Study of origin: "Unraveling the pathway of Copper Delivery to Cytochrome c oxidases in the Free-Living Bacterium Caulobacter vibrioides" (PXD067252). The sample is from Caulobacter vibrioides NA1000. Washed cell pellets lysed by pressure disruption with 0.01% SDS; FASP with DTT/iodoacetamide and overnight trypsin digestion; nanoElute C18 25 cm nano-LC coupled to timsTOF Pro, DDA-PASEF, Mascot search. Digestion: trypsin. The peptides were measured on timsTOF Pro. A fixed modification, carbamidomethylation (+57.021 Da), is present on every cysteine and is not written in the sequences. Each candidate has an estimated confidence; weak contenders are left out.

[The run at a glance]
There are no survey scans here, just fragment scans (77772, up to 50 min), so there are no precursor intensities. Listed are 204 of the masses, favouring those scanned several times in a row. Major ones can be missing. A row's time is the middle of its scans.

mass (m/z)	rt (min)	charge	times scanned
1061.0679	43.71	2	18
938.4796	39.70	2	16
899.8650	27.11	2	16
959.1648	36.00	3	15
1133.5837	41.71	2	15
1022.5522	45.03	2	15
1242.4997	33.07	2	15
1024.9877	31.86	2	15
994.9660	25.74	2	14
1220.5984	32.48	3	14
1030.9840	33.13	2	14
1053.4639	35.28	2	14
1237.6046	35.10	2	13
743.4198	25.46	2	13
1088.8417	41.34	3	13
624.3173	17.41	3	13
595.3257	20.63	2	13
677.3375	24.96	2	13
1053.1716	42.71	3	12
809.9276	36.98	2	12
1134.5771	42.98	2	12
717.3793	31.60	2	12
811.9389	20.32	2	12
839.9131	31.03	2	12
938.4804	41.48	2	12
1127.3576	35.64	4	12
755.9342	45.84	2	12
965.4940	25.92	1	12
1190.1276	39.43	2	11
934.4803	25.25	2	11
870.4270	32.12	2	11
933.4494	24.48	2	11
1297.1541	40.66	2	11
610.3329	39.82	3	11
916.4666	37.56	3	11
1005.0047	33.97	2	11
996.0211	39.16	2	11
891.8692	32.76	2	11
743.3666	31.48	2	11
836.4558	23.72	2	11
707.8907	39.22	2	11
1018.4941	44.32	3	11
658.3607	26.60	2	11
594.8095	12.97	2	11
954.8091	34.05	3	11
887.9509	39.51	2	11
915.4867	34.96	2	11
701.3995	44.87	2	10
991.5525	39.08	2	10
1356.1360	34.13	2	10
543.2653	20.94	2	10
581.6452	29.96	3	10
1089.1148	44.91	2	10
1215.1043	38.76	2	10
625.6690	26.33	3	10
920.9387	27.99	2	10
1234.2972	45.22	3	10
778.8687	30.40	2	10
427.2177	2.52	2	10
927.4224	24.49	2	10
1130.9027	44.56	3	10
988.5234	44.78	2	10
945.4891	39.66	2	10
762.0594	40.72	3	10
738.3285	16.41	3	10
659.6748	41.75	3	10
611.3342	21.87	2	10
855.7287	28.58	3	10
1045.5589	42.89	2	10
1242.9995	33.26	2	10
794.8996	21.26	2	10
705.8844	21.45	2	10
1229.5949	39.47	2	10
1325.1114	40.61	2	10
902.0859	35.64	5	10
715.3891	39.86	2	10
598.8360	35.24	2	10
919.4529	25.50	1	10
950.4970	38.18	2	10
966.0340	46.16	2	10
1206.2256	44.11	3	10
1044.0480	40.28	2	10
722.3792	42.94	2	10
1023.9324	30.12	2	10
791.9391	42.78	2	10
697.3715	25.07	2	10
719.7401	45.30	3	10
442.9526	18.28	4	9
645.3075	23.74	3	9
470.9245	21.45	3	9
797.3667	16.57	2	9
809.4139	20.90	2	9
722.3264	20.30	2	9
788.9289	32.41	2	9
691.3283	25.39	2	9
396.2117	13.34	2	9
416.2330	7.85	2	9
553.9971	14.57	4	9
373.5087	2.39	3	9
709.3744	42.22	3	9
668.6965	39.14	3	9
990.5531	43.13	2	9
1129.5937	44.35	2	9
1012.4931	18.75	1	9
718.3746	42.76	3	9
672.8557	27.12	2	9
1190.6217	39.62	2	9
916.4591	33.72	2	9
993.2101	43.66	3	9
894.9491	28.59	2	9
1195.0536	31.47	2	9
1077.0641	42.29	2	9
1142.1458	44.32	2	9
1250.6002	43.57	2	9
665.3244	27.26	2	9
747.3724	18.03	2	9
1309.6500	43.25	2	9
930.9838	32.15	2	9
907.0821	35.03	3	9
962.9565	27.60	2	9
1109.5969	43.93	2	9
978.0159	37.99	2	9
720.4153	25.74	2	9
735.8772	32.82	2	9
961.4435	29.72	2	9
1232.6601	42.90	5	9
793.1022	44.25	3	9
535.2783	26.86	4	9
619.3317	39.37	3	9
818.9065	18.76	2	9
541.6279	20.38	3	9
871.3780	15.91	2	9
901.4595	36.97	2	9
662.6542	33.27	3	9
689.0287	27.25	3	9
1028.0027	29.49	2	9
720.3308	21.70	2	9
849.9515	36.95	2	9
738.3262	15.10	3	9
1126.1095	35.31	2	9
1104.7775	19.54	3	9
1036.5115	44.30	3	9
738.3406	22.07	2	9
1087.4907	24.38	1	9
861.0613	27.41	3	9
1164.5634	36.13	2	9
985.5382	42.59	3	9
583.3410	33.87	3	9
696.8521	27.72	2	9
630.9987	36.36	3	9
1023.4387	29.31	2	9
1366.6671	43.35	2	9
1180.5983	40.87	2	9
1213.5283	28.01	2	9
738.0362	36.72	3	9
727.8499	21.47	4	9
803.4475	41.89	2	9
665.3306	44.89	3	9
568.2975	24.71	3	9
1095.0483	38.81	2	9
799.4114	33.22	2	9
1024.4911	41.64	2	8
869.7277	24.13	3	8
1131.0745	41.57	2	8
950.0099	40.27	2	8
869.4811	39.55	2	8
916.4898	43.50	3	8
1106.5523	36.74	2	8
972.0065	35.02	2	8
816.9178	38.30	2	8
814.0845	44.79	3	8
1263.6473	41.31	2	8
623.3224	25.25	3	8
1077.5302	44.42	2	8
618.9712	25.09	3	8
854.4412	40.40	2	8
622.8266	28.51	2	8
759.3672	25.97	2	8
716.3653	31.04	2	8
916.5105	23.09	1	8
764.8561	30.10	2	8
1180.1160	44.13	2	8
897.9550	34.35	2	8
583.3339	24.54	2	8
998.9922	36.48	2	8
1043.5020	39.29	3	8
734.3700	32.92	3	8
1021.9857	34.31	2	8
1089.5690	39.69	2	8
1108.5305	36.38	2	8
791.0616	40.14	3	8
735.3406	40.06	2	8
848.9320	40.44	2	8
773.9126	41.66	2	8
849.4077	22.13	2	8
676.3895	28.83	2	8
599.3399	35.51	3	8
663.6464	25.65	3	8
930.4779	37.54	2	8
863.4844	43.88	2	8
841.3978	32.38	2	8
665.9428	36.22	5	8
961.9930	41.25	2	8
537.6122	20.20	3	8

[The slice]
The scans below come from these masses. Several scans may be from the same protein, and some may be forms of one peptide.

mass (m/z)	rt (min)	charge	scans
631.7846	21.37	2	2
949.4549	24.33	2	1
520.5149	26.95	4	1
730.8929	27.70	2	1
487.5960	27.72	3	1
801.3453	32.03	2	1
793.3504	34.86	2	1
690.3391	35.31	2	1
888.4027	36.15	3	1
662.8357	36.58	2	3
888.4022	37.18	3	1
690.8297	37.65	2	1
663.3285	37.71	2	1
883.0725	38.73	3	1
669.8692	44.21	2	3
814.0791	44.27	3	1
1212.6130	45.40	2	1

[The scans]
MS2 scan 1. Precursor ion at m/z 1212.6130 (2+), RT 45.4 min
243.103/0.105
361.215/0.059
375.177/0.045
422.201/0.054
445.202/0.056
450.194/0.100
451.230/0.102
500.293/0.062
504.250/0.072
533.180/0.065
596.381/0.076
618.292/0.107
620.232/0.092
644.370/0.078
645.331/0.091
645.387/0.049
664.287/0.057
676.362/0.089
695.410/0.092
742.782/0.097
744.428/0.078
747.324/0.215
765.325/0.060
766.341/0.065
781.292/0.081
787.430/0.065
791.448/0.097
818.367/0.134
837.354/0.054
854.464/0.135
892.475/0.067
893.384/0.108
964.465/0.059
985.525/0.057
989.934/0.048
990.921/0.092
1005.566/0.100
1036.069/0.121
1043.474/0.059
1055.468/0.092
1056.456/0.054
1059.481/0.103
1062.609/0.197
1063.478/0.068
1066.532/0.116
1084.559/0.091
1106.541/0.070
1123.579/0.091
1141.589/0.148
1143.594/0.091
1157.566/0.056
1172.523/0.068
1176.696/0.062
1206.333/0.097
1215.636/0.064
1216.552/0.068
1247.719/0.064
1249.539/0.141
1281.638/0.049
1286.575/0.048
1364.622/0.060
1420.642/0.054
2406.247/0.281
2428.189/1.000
Assigned peaks: y(5) at 644.370, y(6) at 791.448, y(7) at 892.475, y(8) at 1005.566, y(9) at 1062.609, b(6) at 664.287, b(7) at 765.325, b(8) at 893.384, b(10) at 1063.478, b(12) at 1249.539, y(19)-H2O^2+ at 1036.069, b(7)-H2O at 747.324, int. SQTQ at 445.202
Top candidate: M[Oxidation]MGLSQTQVADALGITFQQIQK (possible, 55%); MM[Oxidation]GLSQTQVADALGITFQQIQK (unlikely, 35%)
Source protein: Xre-family transcriptional regulator (CCNA_02415, A0A0H3C9Q5)

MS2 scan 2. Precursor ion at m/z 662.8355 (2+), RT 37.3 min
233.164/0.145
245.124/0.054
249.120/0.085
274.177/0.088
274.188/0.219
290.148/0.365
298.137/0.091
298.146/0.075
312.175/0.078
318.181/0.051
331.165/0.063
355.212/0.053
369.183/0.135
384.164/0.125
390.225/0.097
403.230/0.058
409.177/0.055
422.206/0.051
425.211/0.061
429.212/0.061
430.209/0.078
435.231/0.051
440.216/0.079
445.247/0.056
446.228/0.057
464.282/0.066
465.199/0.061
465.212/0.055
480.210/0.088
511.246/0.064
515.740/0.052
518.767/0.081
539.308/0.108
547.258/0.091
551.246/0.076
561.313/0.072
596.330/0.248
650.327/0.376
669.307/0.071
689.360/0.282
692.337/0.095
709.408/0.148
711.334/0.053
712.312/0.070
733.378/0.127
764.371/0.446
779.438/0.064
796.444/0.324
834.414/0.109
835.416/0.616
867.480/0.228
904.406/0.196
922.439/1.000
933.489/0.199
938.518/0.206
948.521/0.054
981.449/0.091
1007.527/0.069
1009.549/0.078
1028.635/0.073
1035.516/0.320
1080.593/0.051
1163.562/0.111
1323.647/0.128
Assigned peaks: y(2) at 274.188, y(4) at 446.228, y(6) at 650.327, y(7) at 764.371, y(8) at 835.416, y(9) at 922.439, y(10) at 1035.516, b(3) at 290.148, b(4) at 403.230, b(6) at 561.313, y(4)-NH3 at 429.212
Top candidate: AAFLSANGFGDVR (confident, 99%)
Source protein: N-acetylmuramate/N-acetylglucosamine kinase (amgK, Q9A2M2)
Likely also present: FTSFEPEAAAAASLGQVHR (3+, m/z 663.66): y(4) at 539.308, y(5) at 596.330, y(6) at 709.408, y(7) at 796.444, y(8) at 867.480, y(9) at 938.518, y(10) at 1009.549, y(11) at 1080.593

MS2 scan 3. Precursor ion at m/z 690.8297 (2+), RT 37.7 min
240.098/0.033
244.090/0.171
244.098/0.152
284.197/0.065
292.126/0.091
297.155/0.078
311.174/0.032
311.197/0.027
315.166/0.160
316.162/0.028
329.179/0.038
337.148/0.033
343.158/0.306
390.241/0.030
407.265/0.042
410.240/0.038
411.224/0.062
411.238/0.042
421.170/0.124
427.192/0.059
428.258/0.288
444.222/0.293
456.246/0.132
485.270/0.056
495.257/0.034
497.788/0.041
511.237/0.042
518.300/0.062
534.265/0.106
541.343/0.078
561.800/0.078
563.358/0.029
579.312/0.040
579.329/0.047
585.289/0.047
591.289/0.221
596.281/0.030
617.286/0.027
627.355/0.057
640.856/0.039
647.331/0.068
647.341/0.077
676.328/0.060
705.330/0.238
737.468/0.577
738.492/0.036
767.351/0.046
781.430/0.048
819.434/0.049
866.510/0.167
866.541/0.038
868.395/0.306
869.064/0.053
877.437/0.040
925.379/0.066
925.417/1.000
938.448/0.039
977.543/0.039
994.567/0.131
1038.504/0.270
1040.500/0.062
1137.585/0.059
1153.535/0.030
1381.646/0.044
Assigned peaks: y(4) at 444.222, y(5) at 591.289, y(6) at 705.330, y(7) at 868.395, y(8) at 925.417, y(9) at 1038.504, y(10) at 1137.585, b(3) at 244.090, b(4) at 343.158, b(5) at 456.246, b(7) at 676.328, y(4)-NH3 at 427.192, y(9)-NH3^2+ at 511.237, b(6)-H2O at 495.257, a(4) at 315.166, int. AVL at 284.197
Top candidate: N[Deamidated]GAVLGYNFPGDR (confident, 98%)
Source protein: Outer membrane protein assembly factor BamD (bamD, Q9A6U9)

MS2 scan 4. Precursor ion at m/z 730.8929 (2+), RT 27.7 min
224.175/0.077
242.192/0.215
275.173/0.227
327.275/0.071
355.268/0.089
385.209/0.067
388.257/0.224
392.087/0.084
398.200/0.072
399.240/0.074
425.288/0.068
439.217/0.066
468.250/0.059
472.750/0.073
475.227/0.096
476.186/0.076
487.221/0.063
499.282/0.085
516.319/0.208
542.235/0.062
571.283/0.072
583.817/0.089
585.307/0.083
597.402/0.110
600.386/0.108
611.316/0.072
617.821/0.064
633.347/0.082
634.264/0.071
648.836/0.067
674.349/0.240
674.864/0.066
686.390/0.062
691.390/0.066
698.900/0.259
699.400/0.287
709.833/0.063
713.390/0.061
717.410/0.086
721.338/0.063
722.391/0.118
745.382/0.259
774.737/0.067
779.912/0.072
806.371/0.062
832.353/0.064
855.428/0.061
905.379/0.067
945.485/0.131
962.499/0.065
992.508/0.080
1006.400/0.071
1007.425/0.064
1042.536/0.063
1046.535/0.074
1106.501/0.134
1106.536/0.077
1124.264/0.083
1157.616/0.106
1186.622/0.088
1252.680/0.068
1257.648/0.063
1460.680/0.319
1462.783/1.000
Assigned peaks: y(3) at 275.173, y(4) at 388.257, y(5) at 516.319, y(7) at 745.382, y(10) at 1106.501, y(12)^2+ at 674.349, b(3) at 355.268, b(8) at 945.485, b(10) at 1186.622, b(11) at 1257.648, y(5)-NH3 at 499.282, b(2)-H2O at 224.175, b(10)-NH3^2+ at 585.307, b(12)-H2O^2+ at 648.836, a(3) at 327.275, precursor-NH3^2+ at 722.391
Top candidate: LKIDM[Oxidation]VNDQLAGK (confident, 99%)
Source protein: Outer membrane protein assembly factor BamD (bamD, Q9A6U9)

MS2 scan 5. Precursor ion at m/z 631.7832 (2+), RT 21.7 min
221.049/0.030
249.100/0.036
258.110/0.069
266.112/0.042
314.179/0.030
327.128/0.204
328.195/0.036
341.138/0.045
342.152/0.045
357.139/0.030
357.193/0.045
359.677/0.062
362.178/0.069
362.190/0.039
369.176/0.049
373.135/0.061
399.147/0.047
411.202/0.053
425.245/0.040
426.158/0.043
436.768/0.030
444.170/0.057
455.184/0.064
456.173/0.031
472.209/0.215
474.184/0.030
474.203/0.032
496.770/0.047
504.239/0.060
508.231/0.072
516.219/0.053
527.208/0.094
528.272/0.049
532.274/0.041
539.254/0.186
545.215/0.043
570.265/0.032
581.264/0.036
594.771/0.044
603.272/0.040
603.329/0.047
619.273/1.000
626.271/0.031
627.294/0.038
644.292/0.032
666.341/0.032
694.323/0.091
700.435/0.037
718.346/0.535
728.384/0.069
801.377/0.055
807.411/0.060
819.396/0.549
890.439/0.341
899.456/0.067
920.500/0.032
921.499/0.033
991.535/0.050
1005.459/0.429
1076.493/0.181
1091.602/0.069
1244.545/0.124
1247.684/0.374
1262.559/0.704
Assigned peaks: y(3) at 472.209, y(4) at 619.273, y(5) at 718.346, y(5)^2+ at 359.677, y(6) at 819.396, y(7) at 890.439, y(8) at 1005.459, y(9) at 1076.493, y(10)^2+ at 603.272, b(3) at 258.110, b(4) at 373.135, b(5) at 444.170, b(6) at 545.215, b(7) at 644.292, y(3)-NH3 at 455.184, y(6)-H2O at 801.377, y(10)-NH3^2+ at 594.771, b(5)-H2O at 426.158, b(6)-H2O at 527.208, b(7)-H2O at 626.271, precursor at 1262.559
Top candidate: GEADATVFCHR (confident, 99%)
Source protein: N-acetylmuramate/N-acetylglucosamine kinase (amgK, Q9A2M2)

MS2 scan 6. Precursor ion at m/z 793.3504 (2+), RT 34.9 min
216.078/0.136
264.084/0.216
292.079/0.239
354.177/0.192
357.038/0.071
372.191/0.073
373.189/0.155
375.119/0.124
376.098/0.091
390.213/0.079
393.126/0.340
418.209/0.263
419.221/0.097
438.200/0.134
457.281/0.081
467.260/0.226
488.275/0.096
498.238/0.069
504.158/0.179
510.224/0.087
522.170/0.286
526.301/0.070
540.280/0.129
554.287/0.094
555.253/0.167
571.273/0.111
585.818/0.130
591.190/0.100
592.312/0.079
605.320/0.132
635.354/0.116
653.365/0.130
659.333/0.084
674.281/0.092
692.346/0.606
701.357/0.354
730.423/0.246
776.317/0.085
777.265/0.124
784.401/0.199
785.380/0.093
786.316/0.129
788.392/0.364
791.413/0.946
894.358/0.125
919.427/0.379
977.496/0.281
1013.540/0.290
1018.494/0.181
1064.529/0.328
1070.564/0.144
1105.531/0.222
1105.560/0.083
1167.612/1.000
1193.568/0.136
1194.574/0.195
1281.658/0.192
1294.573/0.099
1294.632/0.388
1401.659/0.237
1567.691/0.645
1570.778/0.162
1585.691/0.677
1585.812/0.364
Assigned peaks: y(5) at 605.320, y(6) at 692.346, y(7) at 791.413, y(8) at 977.496, y(9) at 1064.529, y(10) at 1193.568, y(11) at 1294.632, b(2) at 292.079, b(3) at 393.126, b(4) at 522.170, b(7) at 894.358, b(3)-H2O at 375.119, b(4)-H2O at 504.158, b(5)-H2O at 591.190, b(6)-H2O at 777.265, a(2) at 264.084, precursor at 1585.691, int. SWV at 373.189, y(10) iso1 at 1194.574
Top candidate: CMTESWVSDTEIK (confident, 99%)
Source protein: Lipoprotein (CCNA_03168, A0A0H3CE45)
Likely also present: VGFNPGPADGVIGAGTR (2+, m/z 792.91): b(4) at 418.209, y(8) at 730.423, y(11) at 1013.540, y(12) at 1070.564, y(13) at 1167.612, y(14) at 1281.658

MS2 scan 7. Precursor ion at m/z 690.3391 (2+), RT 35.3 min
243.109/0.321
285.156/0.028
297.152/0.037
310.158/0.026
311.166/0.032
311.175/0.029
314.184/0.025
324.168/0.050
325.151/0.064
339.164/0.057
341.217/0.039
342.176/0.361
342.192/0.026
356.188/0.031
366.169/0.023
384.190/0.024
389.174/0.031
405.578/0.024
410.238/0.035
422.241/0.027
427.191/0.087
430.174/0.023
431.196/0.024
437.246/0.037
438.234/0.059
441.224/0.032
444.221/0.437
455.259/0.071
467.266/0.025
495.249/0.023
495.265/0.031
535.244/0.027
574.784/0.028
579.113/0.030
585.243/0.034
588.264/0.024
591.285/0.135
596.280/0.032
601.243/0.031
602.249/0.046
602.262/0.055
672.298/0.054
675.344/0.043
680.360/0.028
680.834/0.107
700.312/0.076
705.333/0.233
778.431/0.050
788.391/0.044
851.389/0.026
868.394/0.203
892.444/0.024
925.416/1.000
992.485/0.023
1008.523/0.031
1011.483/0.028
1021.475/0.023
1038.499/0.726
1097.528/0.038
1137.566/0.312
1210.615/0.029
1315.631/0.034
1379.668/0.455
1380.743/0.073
Against scan 3, the neutral mass is about 0.98 Da lighter. Shared peaks include scan 3's y(4), y(5), y(6), y(7), y(8), y(9) and y(10). Moved by the same mass: that scan's b(3) to 243.109, b(4) to 342.176, b(5) to 455.259, b(7) to 675.344.
Assigned peaks: y(4) at 444.221, y(5) at 591.285, y(6) at 705.333, y(7) at 868.394, y(8) at 925.416, y(9) at 1038.499, y(10) at 1137.566, b(3) at 243.109, b(4) at 342.176, b(5) at 455.259, b(7) at 675.344, y(4)-NH3 at 427.191, y(9)-NH3 at 1021.475, b(4)-H2O at 324.168, b(4)-NH3 at 325.151, b(5)-H2O at 437.246, b(5)-NH3 at 438.234, a(4) at 314.184, precursor at 1379.668, int. GAVL at 341.217
Top candidate: NGAVLGYNFPGDR (confident, 99%)
Source protein: Outer membrane protein assembly factor BamD (bamD, Q9A6U9)

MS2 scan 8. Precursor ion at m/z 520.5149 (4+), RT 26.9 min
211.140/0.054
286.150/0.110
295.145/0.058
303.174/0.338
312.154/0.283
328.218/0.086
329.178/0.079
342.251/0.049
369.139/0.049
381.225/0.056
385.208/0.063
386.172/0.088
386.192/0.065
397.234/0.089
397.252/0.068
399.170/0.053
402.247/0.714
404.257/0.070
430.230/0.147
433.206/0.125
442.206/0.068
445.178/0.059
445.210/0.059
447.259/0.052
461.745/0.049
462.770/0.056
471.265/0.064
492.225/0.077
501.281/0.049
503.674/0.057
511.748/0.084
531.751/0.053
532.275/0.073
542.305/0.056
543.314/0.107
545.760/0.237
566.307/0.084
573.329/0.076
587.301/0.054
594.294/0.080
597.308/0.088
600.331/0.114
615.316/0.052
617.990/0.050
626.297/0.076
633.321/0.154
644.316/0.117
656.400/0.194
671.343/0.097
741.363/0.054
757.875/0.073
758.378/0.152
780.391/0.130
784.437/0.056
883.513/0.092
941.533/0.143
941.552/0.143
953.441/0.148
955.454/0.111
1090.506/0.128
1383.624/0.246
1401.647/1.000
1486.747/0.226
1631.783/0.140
Assigned peaks: y(3) at 303.174, y(4) at 402.247, b(3) at 386.172, b(9) at 953.441, b(10) at 1090.506, b(10)^2+ at 545.760, b(13) at 1401.647, b(14)^2+ at 757.875, y(3)-NH3 at 286.150, b(13)-H2O at 1383.624, int. PVD at 312.154
Top candidate: NDRPAAEQAHPVDLYVGAR (probable, 90%)
Source protein: Xre-family transcriptional regulator (CCNA_02415, A0A0H3C9Q5)
Likely also present: AAILEAAPGAR (2+, m/z 520.30): y(5) at 471.265, y(6) at 542.305, y(7) at 671.343, y(8) at 784.437

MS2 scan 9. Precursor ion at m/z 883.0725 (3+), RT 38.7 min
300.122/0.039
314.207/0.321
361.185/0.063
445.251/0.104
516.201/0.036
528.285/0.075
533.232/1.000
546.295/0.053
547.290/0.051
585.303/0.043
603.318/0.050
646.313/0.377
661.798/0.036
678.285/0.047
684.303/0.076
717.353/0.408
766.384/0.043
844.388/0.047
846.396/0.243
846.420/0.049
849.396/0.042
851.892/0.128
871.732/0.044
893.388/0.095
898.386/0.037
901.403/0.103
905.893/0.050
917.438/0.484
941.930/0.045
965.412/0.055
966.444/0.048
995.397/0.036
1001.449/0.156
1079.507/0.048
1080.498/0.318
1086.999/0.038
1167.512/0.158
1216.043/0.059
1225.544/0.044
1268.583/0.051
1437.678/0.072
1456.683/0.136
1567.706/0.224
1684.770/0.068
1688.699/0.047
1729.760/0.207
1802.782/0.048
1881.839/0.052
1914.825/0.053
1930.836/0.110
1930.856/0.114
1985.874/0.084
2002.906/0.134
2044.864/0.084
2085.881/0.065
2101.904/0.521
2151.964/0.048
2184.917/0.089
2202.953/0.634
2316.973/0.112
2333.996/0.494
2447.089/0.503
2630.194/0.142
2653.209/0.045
Assigned peaks: y(3) at 361.185, y(5) at 533.232, y(6) at 646.313, y(7) at 717.353, y(8) at 846.396, y(9) at 917.438, y(10) at 1080.498, y(12)^2+ at 661.798, y(16)^2+ at 905.893, y(17) at 1881.839, y(18) at 2044.864, y(19) at 2101.904, y(20) at 2202.953, y(21) at 2333.996, y(21)^2+ at 1167.512, y(22) at 2447.089, b(3) at 314.207, b(4) at 445.251, b(5) at 546.295, b(6) at 603.318, b(7) at 766.384, b(11) at 1268.583, b(14) at 1567.706, b(16)^2+ at 901.403, b(17) at 1930.856, b(18)^2+ at 1001.449, y(5)-NH3 at 516.201, y(20)-H2O at 2184.917, y(21)-NH3 at 2316.973, b(5)-H2O at 528.285, b(6)-H2O at 585.303
Top candidate: SILMTGYAHYMGNQYAEAIGDADR (confident, 99%)
Source protein: Outer membrane protein assembly factor BamD (bamD, Q9A6U9)

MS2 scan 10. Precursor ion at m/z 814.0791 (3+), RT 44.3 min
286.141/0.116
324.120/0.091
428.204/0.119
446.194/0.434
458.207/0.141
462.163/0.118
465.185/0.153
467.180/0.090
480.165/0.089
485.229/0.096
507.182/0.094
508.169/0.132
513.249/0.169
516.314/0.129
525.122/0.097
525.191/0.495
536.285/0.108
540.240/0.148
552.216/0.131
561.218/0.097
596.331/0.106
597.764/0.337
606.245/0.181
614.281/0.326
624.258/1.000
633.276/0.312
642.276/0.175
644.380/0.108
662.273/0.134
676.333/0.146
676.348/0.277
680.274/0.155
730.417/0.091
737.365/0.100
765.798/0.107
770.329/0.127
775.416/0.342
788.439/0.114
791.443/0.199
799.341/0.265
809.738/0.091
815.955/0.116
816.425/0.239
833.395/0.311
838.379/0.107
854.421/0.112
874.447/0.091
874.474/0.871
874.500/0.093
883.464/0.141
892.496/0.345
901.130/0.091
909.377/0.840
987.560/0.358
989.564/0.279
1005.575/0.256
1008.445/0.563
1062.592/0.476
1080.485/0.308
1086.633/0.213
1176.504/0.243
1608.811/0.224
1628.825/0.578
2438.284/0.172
Assigned peaks: y(4) at 516.314, y(5) at 644.380, y(6) at 791.443, y(7) at 892.496, y(8) at 1005.575, y(9) at 1062.592, b(4) at 465.185, b(5) at 552.216, b(6) at 680.274, b(8) at 909.377, b(9) at 1008.445, y(7)-H2O at 874.474, y(8)-H2O at 987.560, b(6)-H2O at 662.273, b(11)-H2O at 1176.504, int. VAD at 286.141
Top candidate: M[Oxidation]M[Oxidation]GLSQTQVADALGITFQQIQK (confident, 99%)
Source protein: Xre-family transcriptional regulator (CCNA_02415, A0A0H3C9Q5)

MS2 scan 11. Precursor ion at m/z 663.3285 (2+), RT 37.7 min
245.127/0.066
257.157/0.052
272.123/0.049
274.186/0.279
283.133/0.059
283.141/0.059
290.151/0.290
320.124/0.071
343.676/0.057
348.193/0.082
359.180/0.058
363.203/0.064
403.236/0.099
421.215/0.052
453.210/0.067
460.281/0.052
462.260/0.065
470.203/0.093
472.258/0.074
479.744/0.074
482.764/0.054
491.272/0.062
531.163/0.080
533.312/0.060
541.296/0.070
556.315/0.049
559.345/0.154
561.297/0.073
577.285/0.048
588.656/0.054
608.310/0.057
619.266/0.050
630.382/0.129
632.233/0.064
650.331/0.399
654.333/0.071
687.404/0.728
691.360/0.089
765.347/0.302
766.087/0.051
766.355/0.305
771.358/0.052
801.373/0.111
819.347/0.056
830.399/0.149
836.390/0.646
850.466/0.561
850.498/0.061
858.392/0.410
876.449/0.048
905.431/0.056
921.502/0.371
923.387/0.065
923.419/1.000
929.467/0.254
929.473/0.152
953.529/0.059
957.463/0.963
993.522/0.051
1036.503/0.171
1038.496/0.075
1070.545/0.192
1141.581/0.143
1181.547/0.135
Against scan 2, this peptide measures about 0.99 Da heavier. Recurring here: that scan's b(3), b(4), y(2) and y(6). Moved by the same mass: that scan's y(7) to 765.347, y(8) to 836.390, y(9) to 923.419, y(10) to 1036.503.
Assigned peaks: y(2) at 274.186, y(6) at 650.331, y(7) at 765.347, y(8) at 836.390, y(9) at 923.419, y(10) at 1036.503, b(3) at 290.151, b(4) at 403.236, b(6) at 561.297, y(2)-NH3 at 257.157, y(9)-H2O^2+ at 453.210, b(5)-H2O at 472.258, precursor-H2O^2+ at 654.333, int. GDV at 272.123, int. N[Deamidated]GF at 320.124, int. FLS at 348.193
Top candidate: AAFLSAN[Deamidated]GFGDVR (confident, 99%)
Source protein: N-acetylmuramate/N-acetylglucosamine kinase (amgK, Q9A2M2)

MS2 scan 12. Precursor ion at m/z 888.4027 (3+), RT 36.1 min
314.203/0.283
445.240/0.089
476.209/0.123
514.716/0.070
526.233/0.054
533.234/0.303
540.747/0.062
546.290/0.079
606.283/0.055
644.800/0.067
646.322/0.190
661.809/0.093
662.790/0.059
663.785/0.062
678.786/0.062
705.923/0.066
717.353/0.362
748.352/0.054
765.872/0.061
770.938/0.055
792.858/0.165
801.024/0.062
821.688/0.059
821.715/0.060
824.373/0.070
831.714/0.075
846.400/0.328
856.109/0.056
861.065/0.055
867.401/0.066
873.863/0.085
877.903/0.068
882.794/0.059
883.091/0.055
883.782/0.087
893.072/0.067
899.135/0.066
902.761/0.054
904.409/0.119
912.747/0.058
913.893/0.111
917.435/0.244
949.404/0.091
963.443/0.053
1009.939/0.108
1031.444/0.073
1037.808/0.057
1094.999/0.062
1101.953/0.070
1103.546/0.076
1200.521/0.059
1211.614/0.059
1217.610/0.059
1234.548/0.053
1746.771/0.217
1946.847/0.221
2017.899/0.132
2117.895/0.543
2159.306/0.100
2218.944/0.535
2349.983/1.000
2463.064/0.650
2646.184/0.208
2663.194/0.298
Against scan 9, this peptide measures about 15.99 Da heavier. Recurring here: scan 9's b(4), b(5), y(5), y(6), y(7), y(8), y(9) and y(12)^2+. Moved by the same mass, divided by the ion's charge: scan 9's b(17) to 1946.847, y(16)^2+ to 913.893, y(19) to 2117.895, y(20) to 2218.944, y(21) to 2349.983.
Assigned peaks: y(4) at 476.209, y(5) at 533.234, y(6) at 646.322, y(7) at 717.353, y(8) at 846.400, y(9) at 917.435, y(10)^2+ at 540.747, y(12)^2+ at 661.809, y(16)^2+ at 913.893, y(17)^2+ at 949.404, y(19) at 2117.895, y(20) at 2218.944, y(21) at 2349.983, y(22) at 2463.064, b(3) at 314.203, b(4) at 445.240, b(5) at 546.290, b(15) at 1746.771, b(17) at 1946.847, b(18) at 2017.899, precursor at 2663.194
Top candidate: SILMTGYAHYM[Oxidation]GNQYAEAIGDADR (confident, 99%)
Source protein: Outer membrane protein assembly factor BamD (bamD, Q9A6U9)

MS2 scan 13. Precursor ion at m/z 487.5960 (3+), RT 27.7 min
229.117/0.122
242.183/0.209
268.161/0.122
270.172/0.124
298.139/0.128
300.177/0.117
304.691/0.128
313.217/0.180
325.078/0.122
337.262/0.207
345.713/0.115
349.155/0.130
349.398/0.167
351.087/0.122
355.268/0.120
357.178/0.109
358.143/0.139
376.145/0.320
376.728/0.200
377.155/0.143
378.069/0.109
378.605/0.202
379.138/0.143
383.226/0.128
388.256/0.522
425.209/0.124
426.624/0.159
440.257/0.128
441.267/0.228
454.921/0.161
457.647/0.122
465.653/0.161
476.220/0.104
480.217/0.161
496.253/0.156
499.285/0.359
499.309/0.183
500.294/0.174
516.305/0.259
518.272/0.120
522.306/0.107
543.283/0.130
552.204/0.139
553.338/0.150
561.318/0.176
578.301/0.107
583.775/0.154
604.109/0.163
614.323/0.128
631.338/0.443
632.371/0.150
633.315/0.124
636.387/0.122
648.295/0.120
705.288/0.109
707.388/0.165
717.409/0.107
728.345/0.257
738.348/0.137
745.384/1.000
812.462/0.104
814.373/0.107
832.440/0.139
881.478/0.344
The same neutral mass as scan 4, in a different charge state and at about the same time. The peaks in common include that scan's b(3), y(4) and y(7).
Assigned peaks: y(4) at 388.256, y(5) at 516.305, y(6) at 631.338, y(7) at 745.384, y(9)^2+ at 496.253, b(2) at 242.183, b(3) at 355.268, y(5)-NH3 at 499.285, y(6)-NH3 at 614.323, y(7)-NH3 at 728.345, b(3)-H2O at 337.262, int. DQL at 357.178
Top candidate: LKIDM[Oxidation]VNDQLAGK (confident, 99%)
Source protein: Outer membrane protein assembly factor BamD (bamD, Q9A6U9)

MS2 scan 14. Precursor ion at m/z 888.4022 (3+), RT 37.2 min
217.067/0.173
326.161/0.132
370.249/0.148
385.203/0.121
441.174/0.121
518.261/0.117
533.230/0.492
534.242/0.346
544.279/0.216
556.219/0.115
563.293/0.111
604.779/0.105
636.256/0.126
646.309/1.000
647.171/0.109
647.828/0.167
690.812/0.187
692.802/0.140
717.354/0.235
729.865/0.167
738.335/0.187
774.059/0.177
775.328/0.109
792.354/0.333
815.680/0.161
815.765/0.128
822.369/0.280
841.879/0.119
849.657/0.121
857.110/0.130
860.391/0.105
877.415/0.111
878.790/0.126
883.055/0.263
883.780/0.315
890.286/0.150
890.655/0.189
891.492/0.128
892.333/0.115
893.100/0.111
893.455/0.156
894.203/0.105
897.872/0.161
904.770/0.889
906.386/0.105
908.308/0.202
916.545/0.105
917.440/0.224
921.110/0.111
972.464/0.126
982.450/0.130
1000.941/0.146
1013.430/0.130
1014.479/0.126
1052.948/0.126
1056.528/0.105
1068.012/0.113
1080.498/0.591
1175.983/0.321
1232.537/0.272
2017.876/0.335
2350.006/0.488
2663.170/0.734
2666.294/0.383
Same precursor as scan 12. A modification may sit on another residue here, which would move the fragments between the two sites. Recurring here: scan 12's b(18), y(5), y(6), y(7), y(9) and y(21).
Assigned peaks: y(5) at 533.230, y(6) at 646.309, y(7) at 717.354, y(9) at 917.440, y(10) at 1080.498, y(11)^2+ at 604.779, y(21) at 2350.006, b(14)^2+ at 792.354, b(18) at 2017.876, b(5)-H2O at 544.279, b(9)-H2O at 972.464, b(18)-NH3^2+ at 1000.941
Top candidate: SILM[Oxidation]TGYAHYMGNQYAEAIGDADR (probable, 85%); something unlisted (unlikely, 15%)
Source protein: Outer membrane protein assembly factor BamD (bamD, Q9A6U9)

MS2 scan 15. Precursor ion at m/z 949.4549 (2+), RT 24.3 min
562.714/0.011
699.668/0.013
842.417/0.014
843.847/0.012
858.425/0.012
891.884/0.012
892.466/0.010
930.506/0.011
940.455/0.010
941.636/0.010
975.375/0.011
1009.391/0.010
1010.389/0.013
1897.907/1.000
Assigned peaks: y(14)^2+ at 842.417, precursor-H2O^2+ at 940.455, precursor at 1897.907
Top candidate: DVVQRYPNTEYATDAR (possible, 60%); something unlisted (possible, 40%)
Source protein: Outer membrane protein assembly factor BamD (bamD, Q9A6U9), if the peptide is right

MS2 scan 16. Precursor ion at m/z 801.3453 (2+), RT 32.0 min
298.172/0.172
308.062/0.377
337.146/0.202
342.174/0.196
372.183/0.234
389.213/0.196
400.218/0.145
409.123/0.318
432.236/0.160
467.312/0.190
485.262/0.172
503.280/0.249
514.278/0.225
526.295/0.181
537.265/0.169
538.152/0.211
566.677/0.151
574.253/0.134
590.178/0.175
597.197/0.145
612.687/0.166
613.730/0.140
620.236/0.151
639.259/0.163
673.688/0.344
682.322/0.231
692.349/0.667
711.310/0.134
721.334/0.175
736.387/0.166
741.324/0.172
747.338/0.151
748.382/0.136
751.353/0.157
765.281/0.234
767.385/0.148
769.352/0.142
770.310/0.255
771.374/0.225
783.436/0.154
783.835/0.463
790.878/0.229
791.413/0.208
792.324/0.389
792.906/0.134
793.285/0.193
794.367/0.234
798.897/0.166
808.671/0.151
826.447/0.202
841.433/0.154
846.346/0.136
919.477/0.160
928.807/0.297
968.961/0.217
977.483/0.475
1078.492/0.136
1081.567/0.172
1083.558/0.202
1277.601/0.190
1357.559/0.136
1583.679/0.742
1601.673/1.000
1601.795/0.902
Compared with scan 6, this peptide measures about 15.99 Da heavier. The peaks in common include that scan's y(6) and y(7). Moved by the same mass: scan 6's b(3) to 409.123.
Assigned peaks: y(6) at 692.349, y(7) at 791.413, y(12)^2+ at 721.334, b(3) at 409.123, y(11)-NH3 at 1277.601, b(7)-CH4SO at 846.346, precursor-CH4SO^2+ at 769.352
Top candidate: CM[Oxidation]TESWVSDTEIK (probable, 90%)
Source protein: Lipoprotein (CCNA_03168, A0A0H3CE45)

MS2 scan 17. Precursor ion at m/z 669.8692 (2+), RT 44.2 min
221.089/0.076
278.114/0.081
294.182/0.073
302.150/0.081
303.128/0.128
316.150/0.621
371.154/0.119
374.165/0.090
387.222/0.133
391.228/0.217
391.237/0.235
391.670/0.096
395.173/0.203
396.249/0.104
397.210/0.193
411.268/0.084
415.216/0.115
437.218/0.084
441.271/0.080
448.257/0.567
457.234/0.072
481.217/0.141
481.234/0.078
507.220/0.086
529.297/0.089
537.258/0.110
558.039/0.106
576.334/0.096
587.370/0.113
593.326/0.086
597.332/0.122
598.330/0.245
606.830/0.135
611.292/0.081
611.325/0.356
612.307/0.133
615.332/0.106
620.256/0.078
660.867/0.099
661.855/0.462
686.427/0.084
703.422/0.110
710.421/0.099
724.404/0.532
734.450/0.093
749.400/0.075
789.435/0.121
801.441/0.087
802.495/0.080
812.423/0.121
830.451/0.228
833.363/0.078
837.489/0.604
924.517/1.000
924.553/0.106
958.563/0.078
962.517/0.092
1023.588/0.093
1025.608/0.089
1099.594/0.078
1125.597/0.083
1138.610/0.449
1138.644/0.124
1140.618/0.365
Assigned peaks: y(2) at 294.182, y(3) at 391.237, y(4) at 448.257, y(5) at 611.325, y(6) at 724.404, y(7) at 837.489, y(8) at 924.517, y(9) at 1023.588, y(10) at 1138.610, b(3) at 316.150, b(4) at 415.216, b(6) at 615.332, b(4)-H2O at 397.210, b(6)-H2O at 597.332, b(7)-H2O at 710.421, a(4) at 387.222, precursor-H2O^2+ at 660.867, int. GPF at 302.150
Top candidate: SIDVSLLYGPFK (confident, 99%)
Source protein: Coenzyme Q-binding protein (CCNA_01810, A0A0H3C8V5)

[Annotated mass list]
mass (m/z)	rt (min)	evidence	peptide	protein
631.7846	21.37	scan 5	GEADATVFCHR	amgK
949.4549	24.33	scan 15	DVVQRYPNTEYATDAR (uncertain)	bamD, if the peptide is right
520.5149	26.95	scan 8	NDRPAAEQAHPVDLYVGAR	Xre-family transcriptional regulator (A0A0H3C9Q5)
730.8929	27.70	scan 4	LKIDM[Oxidation]VNDQLAGK	bamD
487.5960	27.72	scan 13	LKIDM[Oxidation]VNDQLAGK	bamD
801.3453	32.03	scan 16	CM[Oxidation]TESWVSDTEIK	Lipoprotein (A0A0H3CE45)
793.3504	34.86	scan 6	CMTESWVSDTEIK	Lipoprotein (A0A0H3CE45)
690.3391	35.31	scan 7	NGAVLGYNFPGDR	bamD
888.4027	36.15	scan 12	SILMTGYAHYM[Oxidation]GNQYAEAIGDADR	bamD
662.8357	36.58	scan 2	AAFLSANGFGDVR	amgK
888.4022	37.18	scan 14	SILM[Oxidation]TGYAHYMGNQYAEAIGDADR	bamD
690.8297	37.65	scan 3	N[Deamidated]GAVLGYNFPGDR	bamD
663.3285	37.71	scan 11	AAFLSAN[Deamidated]GFGDVR	amgK
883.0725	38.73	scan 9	SILMTGYAHYMGNQYAEAIGDADR	bamD
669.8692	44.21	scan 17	SIDVSLLYGPFK	Coenzyme Q-binding protein (A0A0H3C8V5)
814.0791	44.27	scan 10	M[Oxidation]M[Oxidation]GLSQTQVADALGITFQQIQK	Xre-family transcriptional regulator (A0A0H3C9Q5)
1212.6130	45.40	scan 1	M[Oxidation]MGLSQTQVADALGITFQQIQK (site uncertain)	Xre-family transcriptional regulator (A0A0H3C9Q5)

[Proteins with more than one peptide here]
- Scans 1, 8 and 10: 2 peptides of Xre-family transcriptional regulator (CCNA_02415, A0A0H3C9Q5). These scans cover residues 2-20 and 27-48 of its 135 residues.
- Scans 2, 5 and 11: 2 peptides of N-acetylmuramate/N-acetylglucosamine kinase (amgK, Q9A2M2). These scans cover residues 12-24 and 214-224 of its 363 residues.
- Scans 3, 4, 7, 9, 12, 13 and 14: 3 peptides of Outer membrane protein assembly factor BamD (bamD, Q9A6U9). These scans cover residues 80-103, 164-176 and 233-245 of its 305 residues. Scan 15 may belong here too.